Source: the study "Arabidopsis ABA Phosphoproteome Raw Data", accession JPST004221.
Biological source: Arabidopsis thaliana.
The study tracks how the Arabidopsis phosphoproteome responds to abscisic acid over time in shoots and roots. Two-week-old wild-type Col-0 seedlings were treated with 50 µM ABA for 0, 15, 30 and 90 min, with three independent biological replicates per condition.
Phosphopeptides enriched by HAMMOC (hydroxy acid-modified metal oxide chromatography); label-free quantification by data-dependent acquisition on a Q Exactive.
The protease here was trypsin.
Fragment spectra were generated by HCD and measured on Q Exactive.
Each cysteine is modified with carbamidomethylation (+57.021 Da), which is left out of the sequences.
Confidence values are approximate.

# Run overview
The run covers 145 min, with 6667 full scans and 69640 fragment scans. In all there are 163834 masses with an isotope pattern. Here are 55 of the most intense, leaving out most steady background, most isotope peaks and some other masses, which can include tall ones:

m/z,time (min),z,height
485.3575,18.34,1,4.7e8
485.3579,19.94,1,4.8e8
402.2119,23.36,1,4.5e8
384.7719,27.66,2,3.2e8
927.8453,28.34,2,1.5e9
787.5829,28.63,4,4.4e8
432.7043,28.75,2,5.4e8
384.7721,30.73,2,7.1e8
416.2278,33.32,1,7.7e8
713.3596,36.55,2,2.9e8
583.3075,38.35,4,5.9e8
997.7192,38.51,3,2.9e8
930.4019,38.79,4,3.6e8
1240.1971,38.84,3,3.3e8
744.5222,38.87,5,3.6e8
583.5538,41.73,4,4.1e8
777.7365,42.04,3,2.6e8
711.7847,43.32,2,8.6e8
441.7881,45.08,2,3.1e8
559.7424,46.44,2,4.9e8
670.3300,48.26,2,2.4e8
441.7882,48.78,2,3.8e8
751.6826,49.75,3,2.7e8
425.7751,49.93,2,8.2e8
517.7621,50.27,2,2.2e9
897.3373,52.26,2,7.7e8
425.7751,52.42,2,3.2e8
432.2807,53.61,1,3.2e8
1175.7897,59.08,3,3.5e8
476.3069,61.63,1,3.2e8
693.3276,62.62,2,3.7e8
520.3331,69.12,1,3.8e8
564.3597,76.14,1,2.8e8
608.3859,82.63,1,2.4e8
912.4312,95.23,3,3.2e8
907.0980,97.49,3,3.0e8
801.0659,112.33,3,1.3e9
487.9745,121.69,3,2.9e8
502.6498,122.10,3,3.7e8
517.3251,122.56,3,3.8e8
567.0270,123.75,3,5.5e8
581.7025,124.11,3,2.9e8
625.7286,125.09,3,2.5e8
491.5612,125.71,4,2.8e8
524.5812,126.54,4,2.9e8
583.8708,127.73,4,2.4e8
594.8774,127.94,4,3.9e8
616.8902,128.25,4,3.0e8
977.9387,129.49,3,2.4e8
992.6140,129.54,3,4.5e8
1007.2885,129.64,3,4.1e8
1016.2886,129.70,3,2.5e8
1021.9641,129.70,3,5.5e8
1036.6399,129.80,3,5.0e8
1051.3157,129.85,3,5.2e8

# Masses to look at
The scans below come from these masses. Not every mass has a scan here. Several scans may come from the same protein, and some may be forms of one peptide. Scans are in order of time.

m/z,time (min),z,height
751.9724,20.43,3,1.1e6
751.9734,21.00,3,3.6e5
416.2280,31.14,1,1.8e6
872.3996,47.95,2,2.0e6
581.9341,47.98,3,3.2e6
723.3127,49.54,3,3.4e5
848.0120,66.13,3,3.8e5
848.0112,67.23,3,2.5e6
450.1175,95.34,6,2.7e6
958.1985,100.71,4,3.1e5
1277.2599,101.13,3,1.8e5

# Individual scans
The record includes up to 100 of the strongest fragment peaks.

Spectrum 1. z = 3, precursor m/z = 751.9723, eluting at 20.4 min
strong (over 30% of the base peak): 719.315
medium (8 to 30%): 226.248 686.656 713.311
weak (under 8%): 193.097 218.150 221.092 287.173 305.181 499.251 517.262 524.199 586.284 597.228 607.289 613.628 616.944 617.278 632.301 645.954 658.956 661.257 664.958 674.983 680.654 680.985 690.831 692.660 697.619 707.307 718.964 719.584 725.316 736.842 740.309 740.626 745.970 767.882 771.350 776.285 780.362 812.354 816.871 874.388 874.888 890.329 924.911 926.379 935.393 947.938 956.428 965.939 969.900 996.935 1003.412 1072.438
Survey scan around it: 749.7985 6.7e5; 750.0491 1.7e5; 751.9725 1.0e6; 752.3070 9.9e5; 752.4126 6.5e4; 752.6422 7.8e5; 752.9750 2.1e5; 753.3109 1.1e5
Plausible peptides:
1. YGSTDHDNLS(ph)SGKKS(ph)PDSAK (prob. 50%)
2. YGSTDHDNLSS(ph)GKKS(ph)PDSAK (prob. 35%)
3. YGSTDHDNLS(ph)SGKKSPDS(ph)AK (prob. 5%)
The peaks do not settle the modification site.
Fragment assignments (top candidate):
m/z 218.150: y2+ +AK
m/z 305.181: y3+ +S
m/z 517.262: y5+ +PD
m/z 812.354: y7+ +KS(ph)
m/z 697.619: y19+++
m/z 221.092: b2+ +YG
m/z 524.199: b5+ +STD
m/z 661.257: b6+ +H
m/z 776.285: b7+ +D
m/z 890.329: b8+ +N
m/z 1003.412: b9+ +L
m/z 287.173: y3-H2O+
m/z 499.251: y5-H2O+
m/z 586.284: y6-H3PO4+
m/z 690.831: y13-H3PO4++
m/z 816.871: y15-H3PO4++
m/z 874.388: y16-H3PO4++
m/z 924.911: y17-H3PO4++
m/z 996.935: y19-H3PO4++
m/z 1072.438: b10-H3PO4+
m/z 736.842: b14-H3PO4++
m/z 926.379: b17-H3PO4++
m/z 969.900: b18-H3PO4++
m/z 193.097: a2+
m/z 719.315: precursor-H3PO4+++
m/z 745.970: precursor-H2O+++
m/z 874.888: y16-H3PO4++ isotope

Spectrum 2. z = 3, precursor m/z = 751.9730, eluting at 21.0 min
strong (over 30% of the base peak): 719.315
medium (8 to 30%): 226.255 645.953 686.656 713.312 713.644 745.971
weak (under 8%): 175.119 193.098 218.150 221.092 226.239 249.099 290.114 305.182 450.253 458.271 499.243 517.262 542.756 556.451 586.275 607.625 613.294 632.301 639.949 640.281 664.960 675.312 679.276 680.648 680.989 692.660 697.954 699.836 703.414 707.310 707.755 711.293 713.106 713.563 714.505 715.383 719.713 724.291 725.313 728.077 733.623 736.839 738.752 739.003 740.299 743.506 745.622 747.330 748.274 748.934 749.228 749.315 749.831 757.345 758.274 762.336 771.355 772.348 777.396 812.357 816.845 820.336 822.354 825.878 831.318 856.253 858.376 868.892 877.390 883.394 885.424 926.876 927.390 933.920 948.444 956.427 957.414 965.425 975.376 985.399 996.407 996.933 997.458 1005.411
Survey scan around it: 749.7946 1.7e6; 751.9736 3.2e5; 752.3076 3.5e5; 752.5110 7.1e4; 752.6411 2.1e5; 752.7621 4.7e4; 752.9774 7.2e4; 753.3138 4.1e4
Plausible peptides:
1. YGS(ph)TDHDNLSSGKKS(ph)PDSAK (prob. 90%)
2. YGST(ph)DHDNLSSGKKS(ph)PDSAK (prob. 5%)
The peaks do not settle the modification site.
Fragment assignments (top candidate):
m/z 218.150: y2+ +AK
m/z 305.182: y3+ +S
m/z 517.262: y5+ +PD
m/z 812.357: y7+ +KS(ph)
m/z 499.243: y9++ +GK
m/z 542.756: y10++ +S
m/z 586.275: y11++ +S
m/z 699.836: y13++ +NL
m/z 757.345: y14++ +D
m/z 825.878: y15++ +H
m/z 883.394: y16++ +D
m/z 933.920: y17++ +T
m/z 221.092: b2+ +YG
m/z 856.253: b7+
m/z 975.376: b17++
m/z 450.253: y9-H3PO4++
m/z 996.933: y19-H3PO4++
m/z 290.114: b3-H3PO4+
m/z 758.274: b7-H3PO4+
m/z 985.399: b9-H3PO4+
m/z 736.839: b14-H3PO4++
m/z 820.336: b15-H3PO4++
m/z 1005.411: b19-H3PO4++
m/z 193.098: a2+
m/z 719.315: precursor-H3PO4+++
m/z 745.971: precursor-H2O+++

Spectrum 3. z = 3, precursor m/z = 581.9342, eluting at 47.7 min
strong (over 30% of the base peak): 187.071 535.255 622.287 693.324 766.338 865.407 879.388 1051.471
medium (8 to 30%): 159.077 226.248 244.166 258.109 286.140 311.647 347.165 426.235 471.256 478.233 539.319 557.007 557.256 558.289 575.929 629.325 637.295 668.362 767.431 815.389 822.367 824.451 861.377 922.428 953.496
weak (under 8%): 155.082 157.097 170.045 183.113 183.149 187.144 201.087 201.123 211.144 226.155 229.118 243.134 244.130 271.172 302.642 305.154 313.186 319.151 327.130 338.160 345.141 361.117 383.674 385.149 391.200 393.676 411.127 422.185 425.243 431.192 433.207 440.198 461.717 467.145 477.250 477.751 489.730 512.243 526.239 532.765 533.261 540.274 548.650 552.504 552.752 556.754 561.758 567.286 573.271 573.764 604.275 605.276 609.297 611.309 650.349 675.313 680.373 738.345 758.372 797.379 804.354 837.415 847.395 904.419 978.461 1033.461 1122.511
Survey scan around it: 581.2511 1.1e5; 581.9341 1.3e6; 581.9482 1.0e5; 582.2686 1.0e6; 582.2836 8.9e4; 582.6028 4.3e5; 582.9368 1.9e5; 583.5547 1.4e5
Plausible peptides:
1. KDS(ph)IIEVGEASGSM(ox)PK (prob. 99%)
Fragment assignments:
m/z 244.166: y2+ +PK
m/z 391.200: y3+ +M(ox)
m/z 478.233: y4+ +S
m/z 535.255: y5+ +G
m/z 622.287: y6+ +S
m/z 311.647: y6++
m/z 693.324: y7+ +A
m/z 347.165: y7++
m/z 822.367: y8+ +E
m/z 879.388: y9+ +G
m/z 440.198: y9++
m/z 978.461: y10+ +V
m/z 489.730: y10++
m/z 244.130: b2+ +KD
m/z 411.127: b3+ +S(ph)
m/z 637.295: b5+ +II
m/z 319.151: b5++
m/z 766.338: b6+ +E
m/z 383.674: b6++
m/z 865.407: b7+ +V
m/z 433.207: b7++
m/z 922.428: b8+ +G
m/z 461.717: b8++
m/z 1051.471: b9+ +E
m/z 526.239: b9++
m/z 1122.511: b10+ +A
m/z 561.758: b10++
m/z 605.276: b11++ +S
m/z 226.155: y2-H2O+
m/z 471.256: y5-CH4SO+
m/z 558.289: y6-CH4SO+
m/z 604.275: y6-H2O+
m/z 302.642: y6-H2O++
m/z 629.325: y7-CH4SO+
m/z 675.313: y7-H2O+
m/z 338.160: y7-H2O++
m/z 758.372: y8-CH4SO+
m/z 804.354: y8-H2O+
m/z 815.389: y9-CH4SO+
m/z 861.377: y9-H2O+
m/z 431.192: y9-H2O++
m/z 426.235: b4-H3PO4+
m/z 539.319: b5-H3PO4+
m/z 668.362: b6-H3PO4+
m/z 767.431: b7-H3PO4+
m/z 847.395: b7-H2O+
m/z 824.451: b8-H3PO4+
m/z 904.419: b8-H2O+
m/z 953.496: b9-H3PO4+
m/z 1033.461: b9-H2O+
m/z 477.250: b9-H3PO4++
m/z 552.752: b10-H2O++
m/z 609.297: a5+
m/z 738.345: a6+
m/z 837.415: a7+
m/z 575.929: precursor-H2O+++
m/z 157.097: VG internal
m/z 159.077: AS internal
m/z 187.071: GE internal
m/z 201.087: EA internal
m/z 201.123: EV-CO internal
m/z 229.118: EV internal
m/z 243.134: IE internal
m/z 258.109: GEA internal
m/z 286.140: EVG internal
m/z 345.141: GEAS internal
m/z 477.751: b9-H3PO4++ isotope

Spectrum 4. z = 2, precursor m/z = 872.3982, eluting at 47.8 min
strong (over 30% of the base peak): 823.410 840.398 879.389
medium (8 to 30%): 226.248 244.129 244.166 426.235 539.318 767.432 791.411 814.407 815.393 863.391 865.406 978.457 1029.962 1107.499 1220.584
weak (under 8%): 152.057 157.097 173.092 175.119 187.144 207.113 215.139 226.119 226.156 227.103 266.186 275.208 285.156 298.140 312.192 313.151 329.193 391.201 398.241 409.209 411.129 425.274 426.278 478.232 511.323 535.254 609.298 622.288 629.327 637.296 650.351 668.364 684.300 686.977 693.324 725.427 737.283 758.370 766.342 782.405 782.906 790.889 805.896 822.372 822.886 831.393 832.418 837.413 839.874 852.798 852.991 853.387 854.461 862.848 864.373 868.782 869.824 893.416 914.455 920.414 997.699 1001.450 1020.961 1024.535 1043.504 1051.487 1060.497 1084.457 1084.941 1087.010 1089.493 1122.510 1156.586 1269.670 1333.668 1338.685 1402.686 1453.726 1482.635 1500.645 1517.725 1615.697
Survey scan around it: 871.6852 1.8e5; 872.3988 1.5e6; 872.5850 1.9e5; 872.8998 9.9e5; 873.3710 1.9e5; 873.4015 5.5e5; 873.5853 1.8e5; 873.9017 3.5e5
The same neutral mass as scan 3, in a different charge state and at about the same time. Recurring here: that scan's y3+, y4+, y5+, y6+, y7+, y8+, y9+ and y10+.
Plausible peptides:
1. KDS(ph)IIEVGEASGSM(ox)PK (prob. 99%)
Fragment assignments:
m/z 244.166: y2+ +PK
m/z 391.201: y3+ +M(ox)
m/z 478.232: y4+ +S
m/z 535.254: y5+ +G
m/z 622.288: y6+ +S
m/z 693.324: y7+ +A
m/z 822.372: y8+ +E
m/z 879.389: y9+ +G
m/z 978.457: y10+ +V
m/z 1107.499: y11+ +E
m/z 1220.584: y12+ +I
m/z 1333.668: y13+ +I
m/z 1615.697: y15+ +DS(ph)
m/z 244.129: b2+ +KD
m/z 411.129: b3+ +S(ph)
m/z 637.296: b5+ +II
m/z 766.342: b6+ +E
m/z 865.406: b7+ +V
m/z 1122.510: b10+ +GEA
m/z 226.156: y2-H2O+
m/z 629.327: y7-CH4SO+
m/z 758.370: y8-CH4SO+
m/z 815.393: y9-CH4SO+
m/z 914.455: y10-CH4SO+
m/z 1043.504: y11-CH4SO+
m/z 1089.493: y11-H2O+
m/z 1156.586: y12-CH4SO+
m/z 1269.670: y13-CH4SO+
m/z 1402.686: y14-H3PO4+
m/z 1517.725: y15-H3PO4+
m/z 226.119: b2-H2O+
m/z 227.103: b2-NH3+
m/z 313.151: b3-H3PO4+
m/z 426.235: b4-H3PO4+
m/z 539.318: b5-H3PO4+
m/z 668.364: b6-H3PO4+
m/z 767.432: b7-H3PO4+
m/z 1024.535: b10-H3PO4+
m/z 609.298: a5+
m/z 837.413: a7+
m/z 823.410: precursor-H3PO4++
m/z 840.398: precursor-CH4SO++
m/z 863.391: precursor-H2O++
m/z 157.097: VG internal

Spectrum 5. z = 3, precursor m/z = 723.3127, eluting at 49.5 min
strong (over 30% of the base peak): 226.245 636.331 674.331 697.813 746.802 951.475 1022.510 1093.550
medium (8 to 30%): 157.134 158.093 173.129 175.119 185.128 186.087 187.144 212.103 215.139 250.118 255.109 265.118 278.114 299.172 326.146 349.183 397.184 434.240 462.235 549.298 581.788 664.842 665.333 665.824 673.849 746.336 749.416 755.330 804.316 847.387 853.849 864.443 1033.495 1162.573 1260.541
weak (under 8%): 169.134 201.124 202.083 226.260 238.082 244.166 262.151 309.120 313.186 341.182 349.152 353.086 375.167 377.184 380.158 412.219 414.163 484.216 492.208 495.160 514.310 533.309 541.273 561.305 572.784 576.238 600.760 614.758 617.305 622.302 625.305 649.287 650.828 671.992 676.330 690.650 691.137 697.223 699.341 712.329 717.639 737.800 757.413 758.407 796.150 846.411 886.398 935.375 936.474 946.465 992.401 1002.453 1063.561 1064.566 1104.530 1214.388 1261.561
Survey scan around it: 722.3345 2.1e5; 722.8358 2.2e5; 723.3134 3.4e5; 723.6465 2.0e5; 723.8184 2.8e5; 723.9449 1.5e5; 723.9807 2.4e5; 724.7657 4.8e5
Plausible peptides:
1. LANYVDPPT(ph)DDEEDGGPKR (prob. 99%)
Fragment assignments:
m/z 175.119: y1+ +R
m/z 514.310: y5+
m/z 1002.453: y9+
m/z 746.802: y13++
m/z 804.316: y14++ +D
m/z 853.849: y15++ +V
m/z 935.375: y16++ +Y
m/z 992.401: y17++ +N
m/z 185.128: b2+ +LA
m/z 299.172: b3+ +N
m/z 462.235: b4+ +Y
m/z 561.305: b5+ +V
m/z 676.330: b6+ +D
m/z 158.093: y1-NH3+
m/z 600.760: y11-H3PO4++
m/z 649.287: y12-H3PO4++
m/z 697.813: y13-H3PO4++
m/z 737.800: y13-H2O++
m/z 755.330: y14-H3PO4++
m/z 886.398: y16-H3PO4++
m/z 157.134: a2+
m/z 434.240: a4+
m/z 533.309: a5+
m/z 690.650: precursor-H3PO4+++
m/z 717.639: precursor-NH3+++
m/z 212.103: GGP internal
m/z 349.152: ANY internal
m/z 377.184: NYV internal
m/z 492.208: NYVD internal

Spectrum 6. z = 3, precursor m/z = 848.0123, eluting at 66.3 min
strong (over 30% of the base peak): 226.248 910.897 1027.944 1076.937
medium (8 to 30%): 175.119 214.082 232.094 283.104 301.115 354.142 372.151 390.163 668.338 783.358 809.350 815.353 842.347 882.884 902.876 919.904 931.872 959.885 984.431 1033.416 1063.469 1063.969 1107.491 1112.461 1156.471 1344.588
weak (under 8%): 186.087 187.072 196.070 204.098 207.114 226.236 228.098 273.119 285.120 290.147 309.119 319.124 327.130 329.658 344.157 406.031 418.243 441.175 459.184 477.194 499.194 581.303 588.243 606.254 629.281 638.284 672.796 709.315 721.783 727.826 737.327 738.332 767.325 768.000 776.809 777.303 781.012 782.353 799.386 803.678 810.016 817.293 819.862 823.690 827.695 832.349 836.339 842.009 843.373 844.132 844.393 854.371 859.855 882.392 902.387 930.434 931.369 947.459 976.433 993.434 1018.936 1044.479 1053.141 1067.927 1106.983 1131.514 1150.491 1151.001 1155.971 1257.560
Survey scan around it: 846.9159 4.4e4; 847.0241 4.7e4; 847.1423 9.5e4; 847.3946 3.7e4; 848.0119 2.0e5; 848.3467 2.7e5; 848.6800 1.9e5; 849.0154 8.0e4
Plausible peptides:
1. SGSSASFGGSFQSGS(ph)SNFDSYKDR (prob. 75%)
2. SGSSASFGGSFQS(ph)GSSNFDSYKDR (prob. 15%)
3. SGSSASFGGSFQSGSS(ph)NFDSYKDR (prob. 5%)
The peaks do not settle the modification site.
Fragment assignments (top candidate):
m/z 175.119: y1+ +R
m/z 290.147: y2+ +D
m/z 418.243: y3+ +K
m/z 581.303: y4+ +Y
m/z 668.338: y5+ +S
m/z 783.358: y6+ +D
m/z 930.434: y7+ +F
m/z 1044.479: y8+ +N
m/z 1131.514: y9+ +S
m/z 721.783: y12++ +SGS(ph)
m/z 902.876: y15++ +SFQ
m/z 931.369: y16++ +G
m/z 959.885: y17++ +G
m/z 1033.416: y18++ +F
m/z 1076.937: y19++ +S
m/z 1112.461: y20++ +A
m/z 1155.971: y21++ +S
m/z 232.094: b3+ +SGS
m/z 319.124: b4+ +S
m/z 390.163: b5+ +A
m/z 477.194: b6+ +S
m/z 273.119: y2-NH3+
m/z 1257.560: y11-H3PO4+
m/z 629.281: y11-H3PO4++
m/z 1344.588: y12-H3PO4+
m/z 672.796: y12-H3PO4++
m/z 776.809: y13-H2O++
m/z 777.303: y13-NH3++
m/z 882.392: y16-H3PO4++
m/z 910.897: y17-H3PO4++
m/z 984.431: y18-H3PO4++
m/z 1027.944: y19-H3PO4++
m/z 1067.927: y19-H2O++
m/z 1063.469: y20-H3PO4++
m/z 1106.983: y21-H3PO4++
m/z 1150.491: y22-H3PO4++
m/z 214.082: b3-H2O+
m/z 301.115: b4-H2O+
m/z 372.151: b5-H2O+
m/z 459.184: b6-H2O+
m/z 606.254: b7-H2O+
m/z 204.098: a3+
m/z 815.353: precursor-H3PO4+++
m/z 842.009: precursor-H2O+++
m/z 842.347: precursor-NH3+++
m/z 931.872: y16++ isotope
m/z 1063.969: y20-H3PO4++ isotope
m/z 1107.491: y21-H3PO4++ isotope
m/z 1151.001: y22-H3PO4++ isotope
m/z 1156.471: y21++ isotope

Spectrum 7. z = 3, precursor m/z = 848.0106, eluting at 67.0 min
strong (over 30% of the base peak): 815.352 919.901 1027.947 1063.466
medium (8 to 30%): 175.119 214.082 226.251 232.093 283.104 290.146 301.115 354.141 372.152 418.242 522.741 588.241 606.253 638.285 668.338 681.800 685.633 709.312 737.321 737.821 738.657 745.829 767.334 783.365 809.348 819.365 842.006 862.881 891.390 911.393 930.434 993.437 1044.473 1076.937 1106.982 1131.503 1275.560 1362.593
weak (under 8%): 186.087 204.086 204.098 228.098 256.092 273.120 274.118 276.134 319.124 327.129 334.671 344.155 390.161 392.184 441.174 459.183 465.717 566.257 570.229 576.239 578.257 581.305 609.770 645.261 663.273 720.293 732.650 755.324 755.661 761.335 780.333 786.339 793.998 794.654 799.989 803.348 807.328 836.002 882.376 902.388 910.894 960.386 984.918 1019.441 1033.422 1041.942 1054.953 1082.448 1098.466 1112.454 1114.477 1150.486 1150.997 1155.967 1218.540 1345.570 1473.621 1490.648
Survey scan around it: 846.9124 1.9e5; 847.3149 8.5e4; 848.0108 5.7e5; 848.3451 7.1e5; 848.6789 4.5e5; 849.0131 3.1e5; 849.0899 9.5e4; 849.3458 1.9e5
Plausible peptides:
1. SGSSAS(ph)FGGSFQSGSSNFDSYKDR (prob. 99%)
Fragment assignments:
m/z 175.119: y1+ +R
m/z 290.146: y2+ +D
m/z 418.242: y3+ +K
m/z 581.305: y4+ +Y
m/z 668.338: y5+ +S
m/z 334.671: y5++
m/z 783.365: y6+ +D
m/z 392.184: y6++
m/z 930.434: y7+ +F
m/z 465.717: y7++
m/z 1044.473: y8+ +N
m/z 522.741: y8++
m/z 1131.503: y9+ +S
m/z 566.257: y9++
m/z 1218.540: y10+ +S
m/z 609.770: y10++
m/z 1275.560: y11+ +G
m/z 638.285: y11++
m/z 1362.593: y12+ +S
m/z 681.800: y12++
m/z 1490.648: y13+ +Q
m/z 745.829: y13++
m/z 819.365: y14++ +F
m/z 862.881: y15++ +S
m/z 891.390: y16++ +G
m/z 919.901: y17++ +G
m/z 993.437: y18++ +F
m/z 1076.937: y19++ +S(ph)
m/z 1112.454: y20++ +A
m/z 1155.967: y21++ +S
m/z 799.989: y22+++ +S
m/z 232.093: b3+ +SGS
m/z 319.124: b4+ +S
m/z 390.161: b5+ +A
m/z 273.120: y2-NH3+
m/z 1114.477: y9-NH3+
m/z 1345.570: y12-NH3+
m/z 1473.621: y13-NH3+
m/z 737.321: y13-NH3++
m/z 910.894: y17-H2O++
m/z 911.393: y17-NH3++
m/z 984.918: y18-NH3++
m/z 1027.947: y19-H3PO4++
m/z 1063.466: y20-H3PO4++
m/z 1106.982: y21-H3PO4++
m/z 214.082: b3-H2O+
m/z 301.115: b4-H2O+
m/z 372.152: b5-H2O+
m/z 459.183: b6-H3PO4+
m/z 606.253: b7-H3PO4+
m/z 663.273: b8-H3PO4+
m/z 720.293: b9-H3PO4+
m/z 807.328: b10-H3PO4+
m/z 1082.448: b12-H3PO4+
m/z 204.098: a3+
m/z 815.352: precursor-H3PO4+++
m/z 842.006: precursor-H2O+++
m/z 276.134: FQ internal
m/z 737.821: y13-NH3++ isotope

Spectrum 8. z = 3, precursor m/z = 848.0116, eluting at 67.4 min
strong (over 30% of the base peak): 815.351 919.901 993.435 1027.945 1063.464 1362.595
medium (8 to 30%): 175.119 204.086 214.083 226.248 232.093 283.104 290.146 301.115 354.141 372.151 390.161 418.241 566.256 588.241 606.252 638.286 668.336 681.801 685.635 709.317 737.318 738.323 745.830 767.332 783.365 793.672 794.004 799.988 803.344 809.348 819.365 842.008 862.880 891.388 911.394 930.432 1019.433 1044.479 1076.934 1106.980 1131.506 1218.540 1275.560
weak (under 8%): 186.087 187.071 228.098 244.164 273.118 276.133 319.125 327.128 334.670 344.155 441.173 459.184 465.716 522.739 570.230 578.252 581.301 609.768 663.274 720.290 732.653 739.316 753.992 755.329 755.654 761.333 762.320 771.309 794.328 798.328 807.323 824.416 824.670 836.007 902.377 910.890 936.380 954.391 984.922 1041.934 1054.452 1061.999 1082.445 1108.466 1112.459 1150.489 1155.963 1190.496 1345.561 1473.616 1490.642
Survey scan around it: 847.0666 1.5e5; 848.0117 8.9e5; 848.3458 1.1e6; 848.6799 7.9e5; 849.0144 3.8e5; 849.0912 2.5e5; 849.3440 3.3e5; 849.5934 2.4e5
Same precursor as scan 7 and at about the same time. The peaks in common include that scan's y15++, y16++, y17++, y18++, y19++, y20++, y21++ and y22+++.
Plausible peptides:
1. SGSSAS(ph)FGGSFQSGSSNFDSYKDR (prob. 99%)
Fragment assignments:
m/z 175.119: y1+ +R
m/z 290.146: y2+ +D
m/z 418.241: y3+ +K
m/z 581.301: y4+ +Y
m/z 668.336: y5+ +S
m/z 334.670: y5++
m/z 783.365: y6+ +D
m/z 930.432: y7+ +F
m/z 465.716: y7++
m/z 1044.479: y8+ +N
m/z 522.739: y8++
m/z 1131.506: y9+ +S
m/z 566.256: y9++
m/z 1218.540: y10+ +S
m/z 609.768: y10++
m/z 1275.560: y11+ +G
m/z 638.286: y11++
m/z 1362.595: y12+ +S
m/z 681.801: y12++
m/z 1490.642: y13+ +Q
m/z 745.830: y13++
m/z 819.365: y14++ +F
m/z 862.880: y15++ +S
m/z 891.388: y16++ +G
m/z 919.901: y17++ +G
m/z 993.435: y18++ +F
m/z 1076.934: y19++ +S(ph)
m/z 1112.459: y20++ +A
m/z 1155.963: y21++ +S
m/z 799.988: y22+++ +S
m/z 232.093: b3+ +SGS
m/z 319.125: b4+ +S
m/z 390.161: b5+ +A
m/z 273.118: y2-NH3+
m/z 1345.561: y12-NH3+
m/z 1473.616: y13-NH3+
m/z 737.318: y13-NH3++
m/z 910.890: y17-H2O++
m/z 911.394: y17-NH3++
m/z 984.922: y18-NH3++
m/z 1027.945: y19-H3PO4++
m/z 1063.464: y20-H3PO4++
m/z 1106.980: y21-H3PO4++
m/z 1150.489: y22-H3PO4++
m/z 214.083: b3-H2O+
m/z 301.115: b4-H2O+
m/z 372.151: b5-H2O+
m/z 459.184: b6-H3PO4+
m/z 606.252: b7-H3PO4+
m/z 663.274: b8-H3PO4+
m/z 720.290: b9-H3PO4+
m/z 807.323: b10-H3PO4+
m/z 954.391: b11-H3PO4+
m/z 1082.445: b12-H3PO4+
m/z 815.351: precursor-H3PO4+++
m/z 842.008: precursor-H2O+++
m/z 276.133: FQ internal

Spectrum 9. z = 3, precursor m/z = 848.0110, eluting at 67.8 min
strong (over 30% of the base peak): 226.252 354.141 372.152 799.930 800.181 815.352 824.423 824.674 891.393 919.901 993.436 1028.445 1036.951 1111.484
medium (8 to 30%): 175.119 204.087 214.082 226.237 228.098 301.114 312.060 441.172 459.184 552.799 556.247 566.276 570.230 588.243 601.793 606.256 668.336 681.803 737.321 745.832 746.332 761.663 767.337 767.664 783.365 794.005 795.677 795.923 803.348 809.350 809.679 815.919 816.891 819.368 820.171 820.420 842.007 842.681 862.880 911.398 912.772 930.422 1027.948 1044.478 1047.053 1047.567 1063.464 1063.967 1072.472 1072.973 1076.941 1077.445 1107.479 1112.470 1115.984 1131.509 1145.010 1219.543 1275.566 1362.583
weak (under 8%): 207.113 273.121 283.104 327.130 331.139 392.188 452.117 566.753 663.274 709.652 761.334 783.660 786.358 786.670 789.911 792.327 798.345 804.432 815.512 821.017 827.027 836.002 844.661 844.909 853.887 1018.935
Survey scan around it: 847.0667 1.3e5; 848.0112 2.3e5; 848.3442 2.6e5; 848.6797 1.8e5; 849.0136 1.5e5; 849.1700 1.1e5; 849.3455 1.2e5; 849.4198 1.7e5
Plausible peptides:
1. S(ph)GSSASFGGSFQSGSSNFDSYKDR (prob. 50%)
2. SGS(ph)SASFGGSFQSGSSNFDSYKDR (prob. 50%)
The peaks do not settle the modification site.
Fragment assignments (top candidate):
m/z 175.119: y1+ +R
m/z 668.336: y5+
m/z 783.365: y6+ +D
m/z 392.188: y6++
m/z 930.422: y7+ +F
m/z 1044.478: y8+ +N
m/z 1131.509: y9+ +S
m/z 1275.566: y11+ +GS
m/z 1362.583: y12+ +S
m/z 681.803: y12++
m/z 745.832: y13++ +Q
m/z 819.368: y14++ +F
m/z 862.880: y15++ +S
m/z 891.393: y16++ +G
m/z 919.901: y17++ +G
m/z 993.436: y18++ +F
m/z 1036.951: y19++ +S
m/z 1072.472: y20++ +A
m/z 1115.984: y21++ +S
m/z 312.060: b3+ +S(ph)GS
m/z 273.121: y2-NH3+
m/z 737.321: y13-NH3++
m/z 853.887: y15-H2O++
m/z 911.398: y17-NH3++
m/z 1027.948: y19-H2O++
m/z 1028.445: y19-NH3++
m/z 1063.464: y20-H2O++
m/z 1063.967: y20-NH3++
m/z 1107.479: y21-NH3++
m/z 214.082: b3-H3PO4+
m/z 301.114: b4-H3PO4+
m/z 372.152: b5-H3PO4+
m/z 452.117: b5-H2O+
m/z 459.184: b6-H3PO4+
m/z 606.256: b7-H3PO4+
m/z 663.274: b8-H3PO4+
m/z 815.352: precursor-H3PO4+++
m/z 842.007: precursor-H2O+++
m/z 746.332: y13++ isotope
m/z 1072.973: y20++ isotope

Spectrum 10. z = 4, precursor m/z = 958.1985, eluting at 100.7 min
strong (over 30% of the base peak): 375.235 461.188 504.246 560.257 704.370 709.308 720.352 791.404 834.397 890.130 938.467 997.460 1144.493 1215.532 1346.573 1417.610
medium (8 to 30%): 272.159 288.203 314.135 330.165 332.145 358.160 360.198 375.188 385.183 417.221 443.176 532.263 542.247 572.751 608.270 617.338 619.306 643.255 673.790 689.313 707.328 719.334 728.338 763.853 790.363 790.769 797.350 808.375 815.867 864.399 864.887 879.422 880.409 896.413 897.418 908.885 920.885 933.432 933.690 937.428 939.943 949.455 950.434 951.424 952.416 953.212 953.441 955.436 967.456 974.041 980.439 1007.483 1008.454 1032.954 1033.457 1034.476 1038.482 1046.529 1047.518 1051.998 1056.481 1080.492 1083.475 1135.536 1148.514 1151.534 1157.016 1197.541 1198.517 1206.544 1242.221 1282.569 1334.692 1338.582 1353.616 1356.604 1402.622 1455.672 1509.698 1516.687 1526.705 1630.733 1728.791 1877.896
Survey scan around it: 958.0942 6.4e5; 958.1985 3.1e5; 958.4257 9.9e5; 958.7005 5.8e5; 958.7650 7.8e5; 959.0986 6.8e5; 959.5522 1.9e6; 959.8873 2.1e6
Plausible peptides:
1. TGLYSTQQQQQQQQQQQAPDISDDFFSSLSNQR (prob. 90%)
Fragment assignments:
m/z 417.221: y3+ +NQR
m/z 504.246: y4+ +S
m/z 617.338: y5+ +L
m/z 704.370: y6+ +S
m/z 791.404: y7+ +S
m/z 938.467: y8+ +F
m/z 1402.622: y12+
m/z 1630.733: y14+ +DI
m/z 815.867: y14++
m/z 864.399: y15++ +P
m/z 272.159: b3+ +TGL
m/z 879.422: b8+
m/z 1007.483: b9+ +Q
m/z 1135.536: b10+ +Q
m/z 955.436: y17-NH3++

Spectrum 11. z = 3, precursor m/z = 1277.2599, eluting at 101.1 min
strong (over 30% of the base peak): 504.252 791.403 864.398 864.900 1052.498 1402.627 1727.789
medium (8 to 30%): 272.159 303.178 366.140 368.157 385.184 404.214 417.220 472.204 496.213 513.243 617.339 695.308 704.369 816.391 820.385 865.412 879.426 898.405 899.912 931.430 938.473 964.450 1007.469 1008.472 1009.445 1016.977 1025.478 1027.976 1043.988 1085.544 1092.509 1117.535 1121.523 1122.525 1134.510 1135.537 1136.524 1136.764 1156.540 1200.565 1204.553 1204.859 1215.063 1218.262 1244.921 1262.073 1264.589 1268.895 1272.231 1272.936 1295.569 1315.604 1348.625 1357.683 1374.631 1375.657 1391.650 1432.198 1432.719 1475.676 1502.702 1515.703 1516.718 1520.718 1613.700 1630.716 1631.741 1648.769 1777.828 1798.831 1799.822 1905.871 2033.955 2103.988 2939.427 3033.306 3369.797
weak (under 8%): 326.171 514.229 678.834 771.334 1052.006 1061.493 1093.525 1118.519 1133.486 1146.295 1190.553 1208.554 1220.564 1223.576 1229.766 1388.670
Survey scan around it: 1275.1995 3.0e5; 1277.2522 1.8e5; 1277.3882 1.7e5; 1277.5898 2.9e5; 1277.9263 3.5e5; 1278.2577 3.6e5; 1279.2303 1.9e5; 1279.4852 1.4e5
Same neutral mass as scan 10, at another charge and at about the same time. Shared peaks include that scan's y4+, y5+, y6+, y7+, y8+, y12+, y14+ and y15++.
Plausible peptides:
1. TGLYSTQQQQQQQQQQQAPDISDDFFSSLSNQR (prob. 99%)
Fragment assignments:
m/z 303.178: y2+ +QR
m/z 417.220: y3+ +N
m/z 504.252: y4+ +S
m/z 617.339: y5+ +L
m/z 704.369: y6+ +S
m/z 791.403: y7+ +S
m/z 938.473: y8+ +F
m/z 1085.544: y9+ +F
m/z 1200.565: y10+ +D
m/z 1315.604: y11+ +D
m/z 1402.627: y12+ +S
m/z 1515.703: y13+ +I
m/z 1630.716: y14+ +D
m/z 1727.789: y15+ +P
m/z 864.398: y15++
m/z 1798.831: y16+ +A
m/z 899.912: y16++
m/z 1027.976: y18++ +QQ
m/z 272.159: b3+ +TGL
m/z 879.426: b8+
m/z 1007.469: b9+ +Q
m/z 1135.537: b10+ +Q
m/z 1391.650: b12+ +QQ
m/z 1613.700: y14-NH3+
m/z 1117.535: b10-H2O+
m/z 1118.519: b10-NH3+
m/z 1374.631: b12-NH3+
m/z 1502.702: b13-NH3+
m/z 326.171: PDI internal
m/z 385.184: QQQ internal
m/z 513.243: QQQQ internal
m/z 864.900: y15++ isotope
m/z 1516.718: y13+ isotope
m/z 1799.822: y16+ isotope

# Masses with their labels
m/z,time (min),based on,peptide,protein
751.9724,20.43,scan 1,YGSTDHDNLS(ph)SGKKS(ph)PDSAK (site uncertain),EPSIN1
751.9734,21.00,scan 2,YGS(ph)TDHDNLSSGKKS(ph)PDSAK (site uncertain),EPSIN1
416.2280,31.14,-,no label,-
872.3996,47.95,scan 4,KDS(ph)IIEVGEASGSM(ox)PK,JMJ25
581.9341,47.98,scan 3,KDS(ph)IIEVGEASGSM(ox)PK,JMJ25
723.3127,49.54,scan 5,LANYVDPPT(ph)DDEEDGGPKR,JMJ25
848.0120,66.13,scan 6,SGSSASFGGSFQSGS(ph)SNFDSYKDR (site uncertain),EPSIN1
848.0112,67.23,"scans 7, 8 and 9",SGSSAS(ph)FGGSFQSGSSNFDSYKDR,EPSIN1
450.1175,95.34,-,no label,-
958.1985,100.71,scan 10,TGLYSTQQQQQQQQQQQAPDISDDFFSSLSNQR,EPSIN1
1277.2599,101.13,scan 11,TGLYSTQQQQQQQQQQQAPDISDDFFSSLSNQR,EPSIN1

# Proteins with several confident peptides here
- Scans 1, 2, 6, 7, 8, 9, 10 and 11: 3 peptides of Clathrin interactor EPSIN 1 (EPSIN1, Q8VY07). These scans cover residues 174-197, 232-251 and 520-552 of its 560 residues.
- Scans 3, 4 and 5: 2 peptides of Lysine-specific demethylase JMJ25 (JMJ25, Q9SSE9). These scans cover residues 31-49 and 97-112 of its 1027 residues.